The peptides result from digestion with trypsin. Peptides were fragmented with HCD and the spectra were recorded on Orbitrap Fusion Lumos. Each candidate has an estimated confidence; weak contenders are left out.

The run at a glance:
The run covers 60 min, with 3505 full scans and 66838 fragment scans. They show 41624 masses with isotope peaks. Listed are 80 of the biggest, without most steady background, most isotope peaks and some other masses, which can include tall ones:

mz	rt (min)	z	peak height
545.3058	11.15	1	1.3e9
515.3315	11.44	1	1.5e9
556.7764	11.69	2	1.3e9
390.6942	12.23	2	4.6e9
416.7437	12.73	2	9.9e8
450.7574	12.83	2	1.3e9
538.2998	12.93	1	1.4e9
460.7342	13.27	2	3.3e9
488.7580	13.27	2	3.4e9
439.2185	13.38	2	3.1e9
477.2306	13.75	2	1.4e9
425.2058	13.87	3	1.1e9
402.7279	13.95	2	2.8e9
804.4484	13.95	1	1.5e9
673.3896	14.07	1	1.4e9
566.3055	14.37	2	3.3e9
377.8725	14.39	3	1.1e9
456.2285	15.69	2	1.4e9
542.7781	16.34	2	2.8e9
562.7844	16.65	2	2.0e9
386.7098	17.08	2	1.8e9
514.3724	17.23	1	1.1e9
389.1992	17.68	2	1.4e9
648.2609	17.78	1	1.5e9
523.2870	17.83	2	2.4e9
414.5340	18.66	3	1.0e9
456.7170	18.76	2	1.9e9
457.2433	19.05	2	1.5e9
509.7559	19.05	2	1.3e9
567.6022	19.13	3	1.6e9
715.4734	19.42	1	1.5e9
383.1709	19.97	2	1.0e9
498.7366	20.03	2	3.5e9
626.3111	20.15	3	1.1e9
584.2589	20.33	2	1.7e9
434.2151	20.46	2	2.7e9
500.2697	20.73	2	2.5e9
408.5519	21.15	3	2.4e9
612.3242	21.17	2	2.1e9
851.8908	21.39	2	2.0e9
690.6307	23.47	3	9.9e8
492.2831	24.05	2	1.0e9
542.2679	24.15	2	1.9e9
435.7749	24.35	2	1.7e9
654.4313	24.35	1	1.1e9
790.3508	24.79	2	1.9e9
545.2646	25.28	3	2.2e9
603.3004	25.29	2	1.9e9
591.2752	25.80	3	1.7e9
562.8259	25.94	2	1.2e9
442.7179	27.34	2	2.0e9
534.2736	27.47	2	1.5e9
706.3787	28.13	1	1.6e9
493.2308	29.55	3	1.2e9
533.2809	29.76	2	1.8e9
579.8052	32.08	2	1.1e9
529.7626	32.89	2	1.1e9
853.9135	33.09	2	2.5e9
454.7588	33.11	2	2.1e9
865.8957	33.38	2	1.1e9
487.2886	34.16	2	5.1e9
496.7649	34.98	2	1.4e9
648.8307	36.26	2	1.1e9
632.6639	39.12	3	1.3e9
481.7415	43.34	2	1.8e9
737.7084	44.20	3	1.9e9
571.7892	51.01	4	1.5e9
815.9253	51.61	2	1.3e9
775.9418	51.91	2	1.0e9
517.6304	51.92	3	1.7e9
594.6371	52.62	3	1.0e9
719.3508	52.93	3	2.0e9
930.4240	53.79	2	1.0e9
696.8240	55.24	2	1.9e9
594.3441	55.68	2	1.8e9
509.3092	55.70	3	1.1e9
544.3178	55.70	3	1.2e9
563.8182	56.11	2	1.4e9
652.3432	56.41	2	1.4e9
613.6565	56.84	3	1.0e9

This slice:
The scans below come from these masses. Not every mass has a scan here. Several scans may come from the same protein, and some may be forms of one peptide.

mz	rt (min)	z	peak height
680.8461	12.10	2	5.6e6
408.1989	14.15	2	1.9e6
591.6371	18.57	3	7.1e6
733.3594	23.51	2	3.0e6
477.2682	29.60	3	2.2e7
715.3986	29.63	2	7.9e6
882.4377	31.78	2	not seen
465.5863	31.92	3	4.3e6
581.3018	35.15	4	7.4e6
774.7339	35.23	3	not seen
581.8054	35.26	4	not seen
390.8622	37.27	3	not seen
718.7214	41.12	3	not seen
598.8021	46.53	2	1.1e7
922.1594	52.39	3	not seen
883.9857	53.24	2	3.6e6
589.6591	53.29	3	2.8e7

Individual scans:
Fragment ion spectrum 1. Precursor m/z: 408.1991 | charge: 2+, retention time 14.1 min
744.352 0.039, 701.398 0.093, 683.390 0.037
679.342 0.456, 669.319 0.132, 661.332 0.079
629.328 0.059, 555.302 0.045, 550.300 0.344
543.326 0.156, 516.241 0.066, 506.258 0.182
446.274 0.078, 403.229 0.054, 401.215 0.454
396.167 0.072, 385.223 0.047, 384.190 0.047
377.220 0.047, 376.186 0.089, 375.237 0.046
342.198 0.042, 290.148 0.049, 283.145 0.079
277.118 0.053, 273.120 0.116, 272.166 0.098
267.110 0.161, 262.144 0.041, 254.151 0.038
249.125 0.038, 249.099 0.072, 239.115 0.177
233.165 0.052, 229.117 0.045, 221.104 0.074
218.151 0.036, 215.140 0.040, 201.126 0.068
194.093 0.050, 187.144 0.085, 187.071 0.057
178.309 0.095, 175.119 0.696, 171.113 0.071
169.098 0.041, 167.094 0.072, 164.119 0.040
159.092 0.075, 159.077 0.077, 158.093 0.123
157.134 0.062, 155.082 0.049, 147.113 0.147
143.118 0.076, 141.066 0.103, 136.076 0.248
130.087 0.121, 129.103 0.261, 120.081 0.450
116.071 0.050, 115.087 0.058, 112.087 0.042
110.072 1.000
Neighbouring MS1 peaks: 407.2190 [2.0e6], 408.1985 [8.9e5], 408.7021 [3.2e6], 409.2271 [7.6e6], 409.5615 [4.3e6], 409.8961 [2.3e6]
ID: ADLDPER (prob. 98%)
Fragment annotation:
| m/z | ion |
|---|---|
| 175.119 | y1 |
| 401.215 | y3 |
| 158.093 | y1-NH3 |
| 159.077 | a2 |
| 516.241 | y4 |
| 629.328 | y5 |
| 187.071 | b2 |
| 384.190 | y3-NH3 |
| 112.087 | imm R-NH3 |
| 744.352 | y6 |

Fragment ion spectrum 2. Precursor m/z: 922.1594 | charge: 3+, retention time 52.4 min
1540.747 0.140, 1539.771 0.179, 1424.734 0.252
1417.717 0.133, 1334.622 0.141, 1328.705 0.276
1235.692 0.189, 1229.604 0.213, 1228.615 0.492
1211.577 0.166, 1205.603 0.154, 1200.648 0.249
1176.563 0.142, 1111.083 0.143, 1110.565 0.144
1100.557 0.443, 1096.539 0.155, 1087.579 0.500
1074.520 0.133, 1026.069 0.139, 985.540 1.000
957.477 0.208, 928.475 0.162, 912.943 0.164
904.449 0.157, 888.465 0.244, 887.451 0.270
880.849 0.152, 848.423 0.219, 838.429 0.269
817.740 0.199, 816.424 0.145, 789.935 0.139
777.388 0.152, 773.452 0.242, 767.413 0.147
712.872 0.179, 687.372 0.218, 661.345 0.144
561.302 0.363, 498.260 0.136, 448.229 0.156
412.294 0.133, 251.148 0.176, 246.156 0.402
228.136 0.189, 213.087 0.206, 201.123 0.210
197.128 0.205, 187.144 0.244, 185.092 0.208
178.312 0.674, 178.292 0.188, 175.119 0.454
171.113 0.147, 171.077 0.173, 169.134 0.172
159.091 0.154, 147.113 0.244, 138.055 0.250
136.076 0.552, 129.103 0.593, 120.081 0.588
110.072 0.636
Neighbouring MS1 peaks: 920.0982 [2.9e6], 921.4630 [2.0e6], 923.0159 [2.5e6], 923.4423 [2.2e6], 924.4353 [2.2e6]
ID: LGLGVGVIASM(cam)AVDPVQDPDLVTVDAR (prob. 15%); else LGLGVGVIASMAVD(cam)PVQDPDLVTVDAR (prob. 5%); else (cam)-LGLGVGVIASMAVDPVQDPDLVTVDAR (prob. 5%)
These differ only in where the modification sits.
Fragment annotation for the first candidate:
| m/z | ion |
|---|---|
| 985.540 | y9 |
| 1228.615 | y11 |
| 175.119 | y1 |
| 1100.557 | y10 |
| 246.156 | y2 |
| 561.302 | y5 |
| 1424.734 | y13 |
| 773.452 | y7 |
| 228.136 | GLG internal |
| 1539.771 | y14 |
| 712.872 | y13²⁺ |
| 1211.577 | y11-NH3 |
| 171.113 | b2 |

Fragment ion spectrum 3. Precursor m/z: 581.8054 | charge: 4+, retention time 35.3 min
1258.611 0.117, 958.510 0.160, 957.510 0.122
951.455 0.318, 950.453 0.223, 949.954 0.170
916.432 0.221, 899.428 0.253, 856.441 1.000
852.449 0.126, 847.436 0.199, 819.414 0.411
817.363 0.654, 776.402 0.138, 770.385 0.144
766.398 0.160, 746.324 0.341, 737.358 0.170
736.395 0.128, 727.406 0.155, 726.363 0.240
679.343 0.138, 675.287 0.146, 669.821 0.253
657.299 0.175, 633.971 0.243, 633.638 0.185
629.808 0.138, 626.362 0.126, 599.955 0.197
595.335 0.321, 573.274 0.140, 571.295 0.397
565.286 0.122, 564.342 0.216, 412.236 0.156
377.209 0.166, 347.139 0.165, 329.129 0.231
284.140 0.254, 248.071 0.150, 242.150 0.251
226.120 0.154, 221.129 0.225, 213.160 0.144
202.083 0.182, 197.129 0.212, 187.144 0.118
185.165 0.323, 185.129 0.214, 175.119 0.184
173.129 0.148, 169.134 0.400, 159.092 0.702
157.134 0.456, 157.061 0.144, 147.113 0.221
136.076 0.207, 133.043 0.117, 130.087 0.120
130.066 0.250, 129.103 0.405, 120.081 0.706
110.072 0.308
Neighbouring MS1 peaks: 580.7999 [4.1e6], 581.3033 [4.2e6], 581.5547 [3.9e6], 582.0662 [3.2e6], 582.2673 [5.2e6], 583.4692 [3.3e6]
ID: GRAPVNWALVN(deam)GETETGATLHK via the M+2 peak (prob. 85%)
Fragment annotation:
| m/z | ion |
|---|---|
| 856.441 | y8 |
| 159.092 | imm W |
| 129.103 | y1-H2O |
| 595.335 | b6 |
| 110.072 | imm H |
| 147.113 | y1 |
| 958.510 | y9 isotope |
| 727.406 | y7 |
| 629.808 | y12²⁺ |
| 679.343 | y13²⁺ |
| 626.362 | y6 |
| 852.449 | b8 |
| 957.510 | y9 |
| 130.087 | y1-NH3 |
| 1258.611 | y12 |

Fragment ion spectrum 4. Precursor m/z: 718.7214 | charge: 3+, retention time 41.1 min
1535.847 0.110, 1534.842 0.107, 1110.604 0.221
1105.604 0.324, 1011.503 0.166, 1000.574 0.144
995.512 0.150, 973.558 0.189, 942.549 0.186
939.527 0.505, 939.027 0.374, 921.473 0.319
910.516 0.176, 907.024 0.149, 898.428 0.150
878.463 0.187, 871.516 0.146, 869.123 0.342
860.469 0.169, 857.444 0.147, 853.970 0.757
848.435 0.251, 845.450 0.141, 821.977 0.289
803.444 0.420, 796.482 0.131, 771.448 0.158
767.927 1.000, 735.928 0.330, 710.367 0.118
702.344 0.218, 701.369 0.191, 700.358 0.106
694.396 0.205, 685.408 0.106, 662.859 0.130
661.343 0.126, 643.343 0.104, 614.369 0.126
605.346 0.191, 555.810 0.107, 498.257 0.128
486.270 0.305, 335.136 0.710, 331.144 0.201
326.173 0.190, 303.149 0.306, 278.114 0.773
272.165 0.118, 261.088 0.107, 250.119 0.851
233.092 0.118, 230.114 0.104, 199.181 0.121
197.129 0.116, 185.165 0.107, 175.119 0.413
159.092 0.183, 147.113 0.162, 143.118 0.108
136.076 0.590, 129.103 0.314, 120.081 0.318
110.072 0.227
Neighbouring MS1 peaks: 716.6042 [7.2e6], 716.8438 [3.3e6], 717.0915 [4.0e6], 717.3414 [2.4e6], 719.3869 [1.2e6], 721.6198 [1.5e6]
ID: NYGITAPIDVHLM(ox)VKPVDR (prob. 99%)
Fragment annotation:
| m/z | ion |
|---|---|
| 767.927 | y13²⁺ |
| 250.119 | a2 |
| 278.114 | b2 |
| 853.970 | y15²⁺ |
| 335.136 | b3 |
| 136.076 | imm Y |
| 939.527 | y17²⁺ isotope |
| 803.444 | y14²⁺ |
| 175.119 | y1 |
| 939.027 | y17²⁺ |
| 735.928 | y13-CH4SO²⁺ |
| 486.270 | y4 |
| 110.072 | imm H |
| 1110.604 | y9 |
| 605.346 | y10²⁺ |
| 326.173 | PID internal |
| 973.558 | y8 |
| 910.516 | y16²⁺ |
| 860.469 | y7 |
| 771.448 | y14-CH4SO²⁺ |
| 907.024 | y17-CH4SO²⁺ |
| 845.450 | y15-NH3²⁺ |
| 662.859 | y11²⁺ |
| 614.369 | y5 |
| 197.129 | PV internal |
| 1535.847 | y13 isotope |
| 1534.842 | y13 |
| 261.088 | b2-NH3 |
| 555.810 | y9²⁺ |

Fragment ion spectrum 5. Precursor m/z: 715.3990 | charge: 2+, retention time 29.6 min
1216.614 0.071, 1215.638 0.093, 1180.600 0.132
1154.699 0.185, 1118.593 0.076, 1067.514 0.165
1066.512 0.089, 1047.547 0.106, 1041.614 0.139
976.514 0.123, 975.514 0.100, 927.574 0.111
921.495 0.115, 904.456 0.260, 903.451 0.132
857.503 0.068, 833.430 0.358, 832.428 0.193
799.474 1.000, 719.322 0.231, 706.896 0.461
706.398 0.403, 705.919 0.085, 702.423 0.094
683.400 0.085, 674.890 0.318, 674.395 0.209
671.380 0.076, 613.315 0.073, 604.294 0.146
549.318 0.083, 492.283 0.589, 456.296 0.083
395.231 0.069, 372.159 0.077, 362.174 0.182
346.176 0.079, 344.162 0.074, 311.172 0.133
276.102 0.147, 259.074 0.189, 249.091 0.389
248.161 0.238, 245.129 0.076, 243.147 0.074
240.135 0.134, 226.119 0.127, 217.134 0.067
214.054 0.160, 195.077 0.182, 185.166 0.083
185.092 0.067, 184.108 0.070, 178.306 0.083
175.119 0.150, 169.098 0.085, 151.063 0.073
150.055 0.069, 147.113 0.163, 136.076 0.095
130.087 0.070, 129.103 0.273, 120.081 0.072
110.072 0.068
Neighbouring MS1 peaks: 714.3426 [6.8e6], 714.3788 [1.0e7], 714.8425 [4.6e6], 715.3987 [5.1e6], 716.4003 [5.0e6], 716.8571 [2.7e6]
ID: QM(ox)LNKPPLPFTK (prob. 99%)
Fragment annotation:
| m/z | ion |
|---|---|
| 799.474 | y7 |
| 492.283 | y4 |
| 706.896 | precursor-H2O²⁺ isotope |
| 706.398 | precursor-H2O²⁺ |
| 129.103 | y1-H2O |
| 248.161 | y2 |
| 259.074 | b2-NH3 |
| 1154.699 | y10 |
| 147.113 | y1 |
| 276.102 | b2 |
| 1041.614 | y9 |
| 921.495 | b8-NH3 |
| 927.574 | y8 |
| 702.423 | y6 |
| 683.400 | precursor-CH4SO²⁺ |
| 346.176 | PFT internal |
| 372.159 | b3-NH3 |
| 245.129 | PF internal |
| 243.147 | NK internal |
| 613.315 | b5-H2O |
| 120.081 | imm F |
| 130.087 | y1-NH3 |
| 395.231 | y3 |
| 217.134 | PF-CO internal |

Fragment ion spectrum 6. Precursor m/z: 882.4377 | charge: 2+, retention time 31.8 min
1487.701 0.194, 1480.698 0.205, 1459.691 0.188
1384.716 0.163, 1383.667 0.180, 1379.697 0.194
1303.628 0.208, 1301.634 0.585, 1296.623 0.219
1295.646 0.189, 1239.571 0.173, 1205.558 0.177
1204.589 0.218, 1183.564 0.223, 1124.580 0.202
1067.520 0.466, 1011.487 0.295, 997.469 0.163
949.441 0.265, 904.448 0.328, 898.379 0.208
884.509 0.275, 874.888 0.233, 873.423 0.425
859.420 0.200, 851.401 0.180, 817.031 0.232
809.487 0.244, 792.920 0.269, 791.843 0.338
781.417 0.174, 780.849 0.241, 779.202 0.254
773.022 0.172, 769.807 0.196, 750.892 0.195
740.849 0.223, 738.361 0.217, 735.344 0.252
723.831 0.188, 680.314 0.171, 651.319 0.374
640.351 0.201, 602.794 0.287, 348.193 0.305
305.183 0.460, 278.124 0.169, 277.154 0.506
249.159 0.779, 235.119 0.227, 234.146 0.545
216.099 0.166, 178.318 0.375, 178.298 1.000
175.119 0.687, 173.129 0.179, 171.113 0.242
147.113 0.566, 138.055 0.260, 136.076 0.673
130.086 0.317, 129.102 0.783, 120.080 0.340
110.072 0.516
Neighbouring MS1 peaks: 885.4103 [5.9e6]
ID: YIANPHYWQGEVASK via the M+1 peak (prob. 99%)
Fragment annotation:
| m/z | ion |
|---|---|
| 129.102 | y1-H2O |
| 249.159 | a2 |
| 136.076 | imm Y |
| 1301.634 | y11 |
| 147.113 | y1 |
| 234.146 | y2 |
| 110.072 | imm H |
| 277.154 | b2 |
| 1067.520 | y9 |
| 305.183 | y3 |
| 873.423 | precursor-NH3²⁺ |
| 651.319 | y11²⁺ |
| 904.448 | y8 |
| 130.086 | y1-NH3 |
| 348.193 | b3 |
| 602.794 | y10²⁺ |
| 735.344 | y13-NH3²⁺ |
| 171.113 | VA internal |
| 235.119 | PH internal |
| 1204.589 | y10 |
| 859.420 | b7 |
| 680.314 | b11²⁺ |

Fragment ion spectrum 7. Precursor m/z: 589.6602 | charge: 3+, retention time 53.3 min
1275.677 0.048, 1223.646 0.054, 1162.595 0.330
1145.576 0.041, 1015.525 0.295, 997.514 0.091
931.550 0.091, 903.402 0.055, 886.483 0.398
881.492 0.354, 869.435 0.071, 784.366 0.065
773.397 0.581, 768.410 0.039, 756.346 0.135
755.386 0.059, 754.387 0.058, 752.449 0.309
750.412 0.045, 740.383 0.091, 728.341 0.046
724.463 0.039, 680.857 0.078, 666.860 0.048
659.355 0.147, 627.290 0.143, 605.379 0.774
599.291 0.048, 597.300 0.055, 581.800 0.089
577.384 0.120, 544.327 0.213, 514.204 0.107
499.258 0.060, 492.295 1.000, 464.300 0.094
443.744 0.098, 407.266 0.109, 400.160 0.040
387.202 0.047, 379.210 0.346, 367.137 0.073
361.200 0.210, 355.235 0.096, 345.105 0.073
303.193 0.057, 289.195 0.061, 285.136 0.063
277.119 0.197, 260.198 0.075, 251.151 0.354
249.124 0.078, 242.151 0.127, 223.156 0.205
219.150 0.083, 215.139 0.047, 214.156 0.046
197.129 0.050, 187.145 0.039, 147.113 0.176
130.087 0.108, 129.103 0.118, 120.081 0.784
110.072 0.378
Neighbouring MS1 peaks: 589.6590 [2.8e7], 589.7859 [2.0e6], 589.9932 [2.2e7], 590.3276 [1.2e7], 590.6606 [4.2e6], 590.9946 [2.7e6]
ID: HLQLIFEINDHFLK (prob. 99%)
Fragment annotation:
| m/z | ion |
|---|---|
| 492.295 | b4 |
| 120.081 | imm F |
| 605.379 | b5 |
| 773.397 | y6 |
| 886.483 | y7 |
| 110.072 | imm H |
| 881.492 | b7 |
| 251.151 | b2 |
| 379.210 | b3 |
| 1162.595 | y9 |
| 752.449 | b6 |
| 1015.525 | y8 |
| 544.327 | y4 |
| 361.200 | b3-H2O |
| 223.156 | a2 |
| 277.119 | FE internal |
| 147.113 | y1 |
| 659.355 | y5 |
| 242.151 | LQ internal |
| 577.384 | a5 |
| 129.103 | y1-H2O |
| 407.266 | y3 |
| 130.087 | y1-NH3 |
| 514.204 | NDHF internal |
| 443.744 | y7²⁺ |
| 355.235 | LQL internal |
| 464.300 | a4 |
| 997.514 | y8-H2O |
| 581.800 | y9²⁺ |
| 249.124 | FE-CO internal |
| 680.857 | b11²⁺ |
| 260.198 | y2 |
| 367.137 | NDH internal |
| 285.136 | HF internal |
| 499.258 | y8-H2O²⁺ |
| 755.386 | y6-H2O |
| 754.387 | b12²⁺ |
| 303.193 | b5²⁺ |
| 1223.646 | b10 |
| 1275.677 | y10 |
| 387.202 | y6²⁺ |
| 214.156 | LQ-CO internal |
| 1145.576 | y9-NH3 |
| 400.160 | DHF internal |

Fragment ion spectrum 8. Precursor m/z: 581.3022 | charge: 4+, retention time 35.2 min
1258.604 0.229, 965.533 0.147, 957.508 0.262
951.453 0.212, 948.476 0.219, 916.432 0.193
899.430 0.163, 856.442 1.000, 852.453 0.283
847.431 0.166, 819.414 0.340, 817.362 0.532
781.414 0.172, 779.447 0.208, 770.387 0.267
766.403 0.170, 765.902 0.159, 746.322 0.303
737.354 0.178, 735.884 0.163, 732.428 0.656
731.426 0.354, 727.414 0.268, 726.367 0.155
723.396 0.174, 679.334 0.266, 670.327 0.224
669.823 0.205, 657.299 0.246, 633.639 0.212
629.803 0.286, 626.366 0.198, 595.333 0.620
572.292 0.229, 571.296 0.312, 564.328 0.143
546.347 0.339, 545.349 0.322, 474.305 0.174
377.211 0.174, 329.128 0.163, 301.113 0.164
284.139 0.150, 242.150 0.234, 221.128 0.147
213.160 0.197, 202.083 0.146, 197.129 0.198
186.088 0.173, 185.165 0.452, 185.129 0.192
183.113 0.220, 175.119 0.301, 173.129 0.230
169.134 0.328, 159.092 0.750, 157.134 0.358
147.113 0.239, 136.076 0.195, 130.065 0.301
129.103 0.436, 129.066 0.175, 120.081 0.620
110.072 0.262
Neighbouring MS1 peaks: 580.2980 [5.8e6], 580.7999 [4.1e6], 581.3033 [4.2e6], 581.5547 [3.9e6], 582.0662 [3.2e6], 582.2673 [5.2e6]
ID: GRAPVNWALVN(deam)GETETGATLHK (prob. 98%)
Fragment annotation:
| m/z | ion |
|---|---|
| 856.442 | y8 |
| 159.092 | imm W |
| 595.333 | b6 |
| 129.103 | y1-H2O |
| 629.803 | y12²⁺ |
| 852.453 | b8 |
| 727.414 | y7 |
| 679.334 | y13²⁺ |
| 110.072 | imm H |
| 957.508 | y9 |
| 147.113 | y1 |
| 1258.604 | y12 |
| 572.292 | y11²⁺ |
| 670.327 | y13-H2O²⁺ |
| 626.366 | y6 |
| 781.414 | b7 |
| 735.884 | y14²⁺ |
| 965.533 | b9 |

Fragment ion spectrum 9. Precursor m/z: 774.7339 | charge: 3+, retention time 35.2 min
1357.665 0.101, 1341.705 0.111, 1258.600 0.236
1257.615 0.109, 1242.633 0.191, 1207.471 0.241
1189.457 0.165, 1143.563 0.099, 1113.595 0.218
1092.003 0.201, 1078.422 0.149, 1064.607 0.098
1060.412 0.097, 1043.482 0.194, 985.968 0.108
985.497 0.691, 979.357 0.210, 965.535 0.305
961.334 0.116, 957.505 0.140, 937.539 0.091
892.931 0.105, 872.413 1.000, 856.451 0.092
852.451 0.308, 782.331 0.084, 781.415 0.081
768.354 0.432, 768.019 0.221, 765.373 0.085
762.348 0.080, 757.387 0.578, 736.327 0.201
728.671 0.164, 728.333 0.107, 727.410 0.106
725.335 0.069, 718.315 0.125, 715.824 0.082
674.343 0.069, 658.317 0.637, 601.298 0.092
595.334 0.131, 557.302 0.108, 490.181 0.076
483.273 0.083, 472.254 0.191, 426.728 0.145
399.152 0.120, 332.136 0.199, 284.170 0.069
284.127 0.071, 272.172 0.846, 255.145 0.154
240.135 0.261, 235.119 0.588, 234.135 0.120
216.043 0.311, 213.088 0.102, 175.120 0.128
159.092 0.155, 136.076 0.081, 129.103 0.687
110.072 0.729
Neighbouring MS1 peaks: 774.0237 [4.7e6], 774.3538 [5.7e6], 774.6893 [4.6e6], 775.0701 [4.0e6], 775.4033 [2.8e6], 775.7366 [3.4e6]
Same neutral mass as scan 8, in a different charge state and at about the same time. Recurring here: that scan's b6, b7, b8, b9, y7, y8, y9 and y12.
ID: GRAPVNWALVN(deam)GETETGATLHK (prob. 90%)
Fragment annotation:
| m/z | ion |
|---|---|
| 110.072 | imm H |
| 129.103 | y1-H2O |
| 852.451 | b8 |
| 965.535 | b9 |
| 1258.600 | y12 |
| 159.092 | imm W |
| 426.728 | b8²⁺ |
| 957.505 | y9 |
| 595.334 | b6 |
| 727.410 | y7 |
| 1357.665 | y13 |
| 1143.563 | y11 |
| 1064.607 | b10 |
| 856.451 | y8 |
| 937.539 | a9 |
| 483.273 | b9²⁺ |
| 781.415 | b7 |
| 284.170 | y2 |
| 674.343 | b13-H2O²⁺ |

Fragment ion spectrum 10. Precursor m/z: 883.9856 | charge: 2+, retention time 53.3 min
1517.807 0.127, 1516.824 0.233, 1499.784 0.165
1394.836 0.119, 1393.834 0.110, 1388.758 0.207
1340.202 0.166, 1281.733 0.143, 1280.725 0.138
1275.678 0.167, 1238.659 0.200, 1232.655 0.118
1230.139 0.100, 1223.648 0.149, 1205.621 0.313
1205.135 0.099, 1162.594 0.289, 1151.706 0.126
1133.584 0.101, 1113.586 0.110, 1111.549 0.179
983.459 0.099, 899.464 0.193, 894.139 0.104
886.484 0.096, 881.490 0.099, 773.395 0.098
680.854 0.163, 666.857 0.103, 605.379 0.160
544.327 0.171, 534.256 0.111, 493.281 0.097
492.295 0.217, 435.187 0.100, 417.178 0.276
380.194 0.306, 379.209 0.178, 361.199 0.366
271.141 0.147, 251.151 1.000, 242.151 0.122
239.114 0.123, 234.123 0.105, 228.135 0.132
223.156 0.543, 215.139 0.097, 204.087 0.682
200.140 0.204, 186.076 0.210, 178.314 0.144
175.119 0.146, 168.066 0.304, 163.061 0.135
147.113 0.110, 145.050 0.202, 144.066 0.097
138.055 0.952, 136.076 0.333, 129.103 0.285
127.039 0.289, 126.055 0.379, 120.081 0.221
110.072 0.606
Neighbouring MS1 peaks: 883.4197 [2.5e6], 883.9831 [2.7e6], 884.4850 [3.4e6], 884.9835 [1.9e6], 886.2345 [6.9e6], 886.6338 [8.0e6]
Same neutral mass as scan 7, at another charge and at about the same time. Recurring here: that scan's b10, b11²⁺, y1, y4, y6, y7, y9 and y10.
ID: HLQLIFEINDHFLK (prob. 99%)
Fragment annotation:
| m/z | ion |
|---|---|
| 251.151 | b2 |
| 110.072 | imm H |
| 223.156 | a2 |
| 361.199 | b3-H2O |
| 1162.594 | y9 |
| 129.103 | y1-H2O |
| 1516.824 | y12 |
| 120.081 | imm F |
| 492.295 | b4 |
| 1388.758 | y11 |
| 200.140 | IN-CO internal |
| 379.209 | b3 |
| 544.327 | y4 |
| 1275.678 | y10 |
| 1499.784 | y12-NH3 |
| 680.854 | b11²⁺ |
| 605.379 | b5 |
| 1223.648 | b10 |
| 228.135 | IN internal |
| 242.151 | LQ internal |
| 147.113 | y1 |
| 881.490 | b7 |
| 773.395 | y6 |
| 886.484 | y7 |

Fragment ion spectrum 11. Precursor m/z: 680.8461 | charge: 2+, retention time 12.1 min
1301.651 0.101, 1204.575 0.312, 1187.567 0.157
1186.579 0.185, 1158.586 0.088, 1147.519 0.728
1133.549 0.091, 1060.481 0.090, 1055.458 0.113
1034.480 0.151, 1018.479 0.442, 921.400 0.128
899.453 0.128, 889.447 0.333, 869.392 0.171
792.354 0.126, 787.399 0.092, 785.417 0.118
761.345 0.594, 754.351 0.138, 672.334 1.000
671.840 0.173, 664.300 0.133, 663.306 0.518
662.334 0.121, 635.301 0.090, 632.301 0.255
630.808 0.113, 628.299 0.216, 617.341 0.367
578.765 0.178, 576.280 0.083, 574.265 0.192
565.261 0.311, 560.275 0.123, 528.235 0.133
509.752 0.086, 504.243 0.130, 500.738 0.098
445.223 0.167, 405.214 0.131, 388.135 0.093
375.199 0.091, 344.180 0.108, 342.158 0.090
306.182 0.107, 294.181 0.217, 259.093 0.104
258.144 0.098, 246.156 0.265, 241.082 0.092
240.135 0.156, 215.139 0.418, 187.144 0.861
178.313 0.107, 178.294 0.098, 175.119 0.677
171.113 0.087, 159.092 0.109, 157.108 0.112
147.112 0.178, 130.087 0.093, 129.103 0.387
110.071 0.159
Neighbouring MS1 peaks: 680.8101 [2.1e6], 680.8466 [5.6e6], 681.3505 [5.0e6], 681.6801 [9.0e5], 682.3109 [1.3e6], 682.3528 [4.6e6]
ID: RAVIESENSAER (prob. 99%)
Fragment annotation:
| m/z | ion |
|---|---|
| 672.334 | precursor-NH3²⁺ |
| 175.119 | y1 |
| 1204.575 | y11 |
| 1186.579 | b11 |
| 671.840 | precursor-H2O²⁺ |
| 1187.567 | y11-NH3 |
| 1034.480 | y9 |
| 899.453 | b8 |
| 921.400 | y8 |
| 792.354 | y7 |
| 785.417 | b7 |
| 157.108 | y1-H2O |
| 1133.549 | y10 |
| 375.199 | y3 |
| 1158.586 | a11 |
| 576.280 | y5 |

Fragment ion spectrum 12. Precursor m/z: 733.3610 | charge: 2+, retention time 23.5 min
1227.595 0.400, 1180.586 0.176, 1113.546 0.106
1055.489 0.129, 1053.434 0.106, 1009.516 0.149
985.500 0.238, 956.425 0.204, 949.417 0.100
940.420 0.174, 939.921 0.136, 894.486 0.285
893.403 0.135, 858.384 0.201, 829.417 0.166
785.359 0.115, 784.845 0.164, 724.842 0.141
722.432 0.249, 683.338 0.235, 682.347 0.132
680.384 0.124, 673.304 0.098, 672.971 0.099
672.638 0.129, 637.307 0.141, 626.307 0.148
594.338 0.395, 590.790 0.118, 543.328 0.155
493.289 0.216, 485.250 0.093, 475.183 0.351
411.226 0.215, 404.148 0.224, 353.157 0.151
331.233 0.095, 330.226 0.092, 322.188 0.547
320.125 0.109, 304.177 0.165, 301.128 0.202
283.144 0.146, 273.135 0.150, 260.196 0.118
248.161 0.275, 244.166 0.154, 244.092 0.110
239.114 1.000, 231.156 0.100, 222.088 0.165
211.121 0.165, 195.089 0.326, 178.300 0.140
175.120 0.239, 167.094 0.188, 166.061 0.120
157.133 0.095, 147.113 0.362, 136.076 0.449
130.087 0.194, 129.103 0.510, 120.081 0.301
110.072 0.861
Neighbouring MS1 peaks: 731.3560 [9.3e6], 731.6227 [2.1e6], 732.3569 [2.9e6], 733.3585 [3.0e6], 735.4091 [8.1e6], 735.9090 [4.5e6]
ID: THNQGVFD(cam)VYTK (prob. 90%)
Fragment annotation:
| m/z | ion |
|---|---|
| 239.114 | b2 |
| 110.072 | imm H |
| 129.103 | y1-H2O |
| 136.076 | imm Y |
| 1227.595 | y10 |
| 147.113 | y1 |
| 120.081 | imm F |
| 248.161 | y2 |
| 985.500 | y8 |
| 411.226 | y3 |
| 956.425 | b8 |
| 130.087 | y1-NH3 |
| 829.417 | y6 |
| 211.121 | a2 |
| 353.157 | b3 |
| 637.307 | b6 |
| 724.842 | precursor-NH3²⁺ |
| 682.347 | y5 |
| 1055.489 | b9 |
| 320.125 | FD(cam) internal |
| 1113.546 | y9 |

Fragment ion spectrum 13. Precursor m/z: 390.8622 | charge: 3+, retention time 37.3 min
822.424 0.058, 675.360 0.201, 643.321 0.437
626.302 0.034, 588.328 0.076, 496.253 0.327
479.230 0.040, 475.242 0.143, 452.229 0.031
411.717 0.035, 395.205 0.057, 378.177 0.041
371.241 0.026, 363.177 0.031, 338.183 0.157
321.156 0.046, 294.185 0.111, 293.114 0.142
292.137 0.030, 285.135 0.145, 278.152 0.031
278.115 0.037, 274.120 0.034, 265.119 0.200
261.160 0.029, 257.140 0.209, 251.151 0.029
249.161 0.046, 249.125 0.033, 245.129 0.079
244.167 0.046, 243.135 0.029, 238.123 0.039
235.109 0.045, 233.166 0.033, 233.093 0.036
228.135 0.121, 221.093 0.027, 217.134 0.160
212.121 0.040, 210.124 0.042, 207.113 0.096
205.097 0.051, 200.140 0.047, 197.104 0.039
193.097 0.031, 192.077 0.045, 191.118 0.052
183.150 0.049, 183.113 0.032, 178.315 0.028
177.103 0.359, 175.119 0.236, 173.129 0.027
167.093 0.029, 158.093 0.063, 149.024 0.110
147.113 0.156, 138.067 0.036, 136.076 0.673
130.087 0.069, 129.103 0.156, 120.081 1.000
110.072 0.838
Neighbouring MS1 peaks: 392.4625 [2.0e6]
ID: GFGSFSLHYR (prob. 99%)
Fragment annotation:
| m/z | ion |
|---|---|
| 120.081 | imm F |
| 110.072 | imm H |
| 136.076 | imm Y |
| 177.103 | a2 |
| 175.119 | y1 |
| 675.360 | y5 |
| 338.183 | y2 |
| 475.242 | y3 |
| 207.113 | SF-CO internal |
| 588.328 | y4 |
| 158.093 | y1-NH3 |
| 822.424 | y6 |
| 205.097 | b2 |
| 321.156 | y2-NH3 |
| 235.109 | SF internal |
| 238.123 | y3²⁺ |
| 411.717 | y6²⁺ |
| 251.151 | LH internal |

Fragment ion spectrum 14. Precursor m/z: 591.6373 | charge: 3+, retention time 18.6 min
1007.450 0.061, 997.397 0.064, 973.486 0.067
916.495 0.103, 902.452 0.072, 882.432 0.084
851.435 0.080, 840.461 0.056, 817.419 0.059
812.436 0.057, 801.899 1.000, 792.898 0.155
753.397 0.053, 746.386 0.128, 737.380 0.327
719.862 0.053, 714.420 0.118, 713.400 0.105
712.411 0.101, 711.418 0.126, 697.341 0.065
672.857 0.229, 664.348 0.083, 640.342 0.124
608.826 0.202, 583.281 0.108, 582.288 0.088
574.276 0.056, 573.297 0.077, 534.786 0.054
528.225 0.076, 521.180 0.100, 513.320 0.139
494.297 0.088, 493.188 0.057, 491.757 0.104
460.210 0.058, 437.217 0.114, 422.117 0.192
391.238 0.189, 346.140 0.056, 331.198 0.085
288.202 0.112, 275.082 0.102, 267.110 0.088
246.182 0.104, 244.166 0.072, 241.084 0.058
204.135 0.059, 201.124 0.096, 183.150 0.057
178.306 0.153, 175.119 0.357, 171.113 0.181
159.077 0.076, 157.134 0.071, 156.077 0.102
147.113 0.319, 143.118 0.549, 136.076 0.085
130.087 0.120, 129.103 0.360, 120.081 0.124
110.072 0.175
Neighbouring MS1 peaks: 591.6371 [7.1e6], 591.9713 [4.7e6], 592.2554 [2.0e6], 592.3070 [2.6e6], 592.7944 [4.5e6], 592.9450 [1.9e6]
ID: AVEEQGYREPTPIQR (prob. 99%)
Fragment annotation:
| m/z | ion |
|---|---|
| 801.899 | y13²⁺ |
| 143.118 | a2 |
| 175.119 | y1 |
| 737.380 | y12²⁺ |
| 672.857 | y11²⁺ |
| 608.826 | y10²⁺ |
| 171.113 | b2 |
| 792.898 | y13-H2O²⁺ |
| 513.320 | y4 |
| 711.418 | y6 |
| 136.076 | imm Y |
| 664.348 | y11-NH3²⁺ |
| 851.435 | y14²⁺ |
| 840.461 | y7 |

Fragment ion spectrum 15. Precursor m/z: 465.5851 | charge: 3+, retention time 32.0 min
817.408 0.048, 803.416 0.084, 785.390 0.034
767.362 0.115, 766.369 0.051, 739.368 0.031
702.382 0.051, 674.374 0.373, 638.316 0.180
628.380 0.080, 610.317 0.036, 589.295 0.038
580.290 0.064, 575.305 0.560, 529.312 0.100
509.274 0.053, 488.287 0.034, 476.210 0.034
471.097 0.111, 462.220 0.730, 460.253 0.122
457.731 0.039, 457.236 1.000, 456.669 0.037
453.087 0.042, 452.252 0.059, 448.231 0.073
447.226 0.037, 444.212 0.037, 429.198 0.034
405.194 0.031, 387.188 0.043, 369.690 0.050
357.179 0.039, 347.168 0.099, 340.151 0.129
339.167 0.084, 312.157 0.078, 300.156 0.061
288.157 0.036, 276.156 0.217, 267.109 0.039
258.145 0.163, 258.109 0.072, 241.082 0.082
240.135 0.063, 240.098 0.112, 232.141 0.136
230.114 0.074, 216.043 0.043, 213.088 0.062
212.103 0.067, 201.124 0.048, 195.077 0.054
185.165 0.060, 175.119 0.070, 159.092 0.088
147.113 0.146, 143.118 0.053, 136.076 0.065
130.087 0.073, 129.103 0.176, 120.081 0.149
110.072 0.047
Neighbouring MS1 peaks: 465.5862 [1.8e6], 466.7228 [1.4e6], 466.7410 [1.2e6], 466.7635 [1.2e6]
ID: FREFWVERPK via the M+1 peak (prob. 70%)
Fragment annotation:
| m/z | ion |
|---|---|
| 129.103 | y1-H2O |
| 120.081 | imm F |
| 147.113 | y1 |
| 529.312 | y4 |
| 159.092 | imm W |
| 628.380 | y5 |
| 130.087 | y1-NH3 |
| 580.290 | b4 |
| 766.369 | b5 |

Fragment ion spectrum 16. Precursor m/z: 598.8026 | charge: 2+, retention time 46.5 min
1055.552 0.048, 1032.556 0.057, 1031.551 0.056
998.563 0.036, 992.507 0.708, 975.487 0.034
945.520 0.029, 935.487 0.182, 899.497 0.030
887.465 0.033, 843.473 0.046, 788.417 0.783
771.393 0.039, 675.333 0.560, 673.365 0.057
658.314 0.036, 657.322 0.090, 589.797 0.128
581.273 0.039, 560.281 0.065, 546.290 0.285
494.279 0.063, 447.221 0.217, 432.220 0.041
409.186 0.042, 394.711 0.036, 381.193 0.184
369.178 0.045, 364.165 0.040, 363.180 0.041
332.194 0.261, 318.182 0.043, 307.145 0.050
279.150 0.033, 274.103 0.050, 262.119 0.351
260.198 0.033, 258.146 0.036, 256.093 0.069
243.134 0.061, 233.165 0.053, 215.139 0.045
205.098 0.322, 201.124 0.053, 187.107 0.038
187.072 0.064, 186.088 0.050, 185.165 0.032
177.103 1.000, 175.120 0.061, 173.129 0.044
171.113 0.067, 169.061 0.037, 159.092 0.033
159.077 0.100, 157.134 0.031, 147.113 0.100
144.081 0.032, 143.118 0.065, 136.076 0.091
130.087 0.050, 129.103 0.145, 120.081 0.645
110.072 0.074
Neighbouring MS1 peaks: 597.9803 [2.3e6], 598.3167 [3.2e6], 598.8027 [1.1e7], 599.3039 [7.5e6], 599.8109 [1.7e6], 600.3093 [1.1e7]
ID: GFGFLEVDGQK (prob. 99%)
Fragment annotation:
| m/z | ion |
|---|---|
| 177.103 | a2 |
| 788.417 | y7 |
| 992.507 | y9 |
| 120.081 | imm F |
| 675.333 | y6 |
| 262.119 | b3 |
| 205.098 | b2 |
| 546.290 | y5 |
| 332.194 | y3 |
| 447.221 | y4 |
| 381.193 | a4 |
| 935.487 | y8 |
| 129.103 | y1-H2O |
| 589.797 | precursor-H2O²⁺ |
| 147.113 | y1 |
| 657.322 | y6-H2O |
| 243.134 | LE internal |
| 186.088 | GQ internal |
| 130.087 | y1-NH3 |
| 215.139 | LE-CO internal |
| 318.182 | GFL internal |
| 409.186 | b4 |
| 771.393 | y7-NH3 |
| 258.146 | y2-NH3 |
| 394.711 | y7²⁺ |
| 975.487 | y9-NH3 |

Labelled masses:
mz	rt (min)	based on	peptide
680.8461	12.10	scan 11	RAVIESENSAER
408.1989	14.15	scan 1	ADLDPER
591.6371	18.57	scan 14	AVEEQGYREPTPIQR
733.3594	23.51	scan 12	THNQGVFD(cam)VYTK
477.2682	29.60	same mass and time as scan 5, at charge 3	QM(ox)LNKPPLPFTK
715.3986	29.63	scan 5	QM(ox)LNKPPLPFTK
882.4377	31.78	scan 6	YIANPHYWQGEVASK via the M+1 peak
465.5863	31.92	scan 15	FREFWVERPK via the M+1 peak (uncertain)
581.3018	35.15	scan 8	GRAPVNWALVN(deam)GETETGATLHK
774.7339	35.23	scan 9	GRAPVNWALVN(deam)GETETGATLHK
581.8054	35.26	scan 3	GRAPVNWALVN(deam)GETETGATLHK via the M+2 peak
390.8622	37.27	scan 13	GFGSFSLHYR
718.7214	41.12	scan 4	NYGITAPIDVHLM(ox)VKPVDR
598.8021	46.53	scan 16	GFGFLEVDGQK
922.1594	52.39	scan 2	LGLGVGVIASM(cam)AVDPVQDPDLVTVDAR (only a guess)
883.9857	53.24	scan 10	HLQLIFEINDHFLK
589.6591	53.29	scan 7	HLQLIFEINDHFLK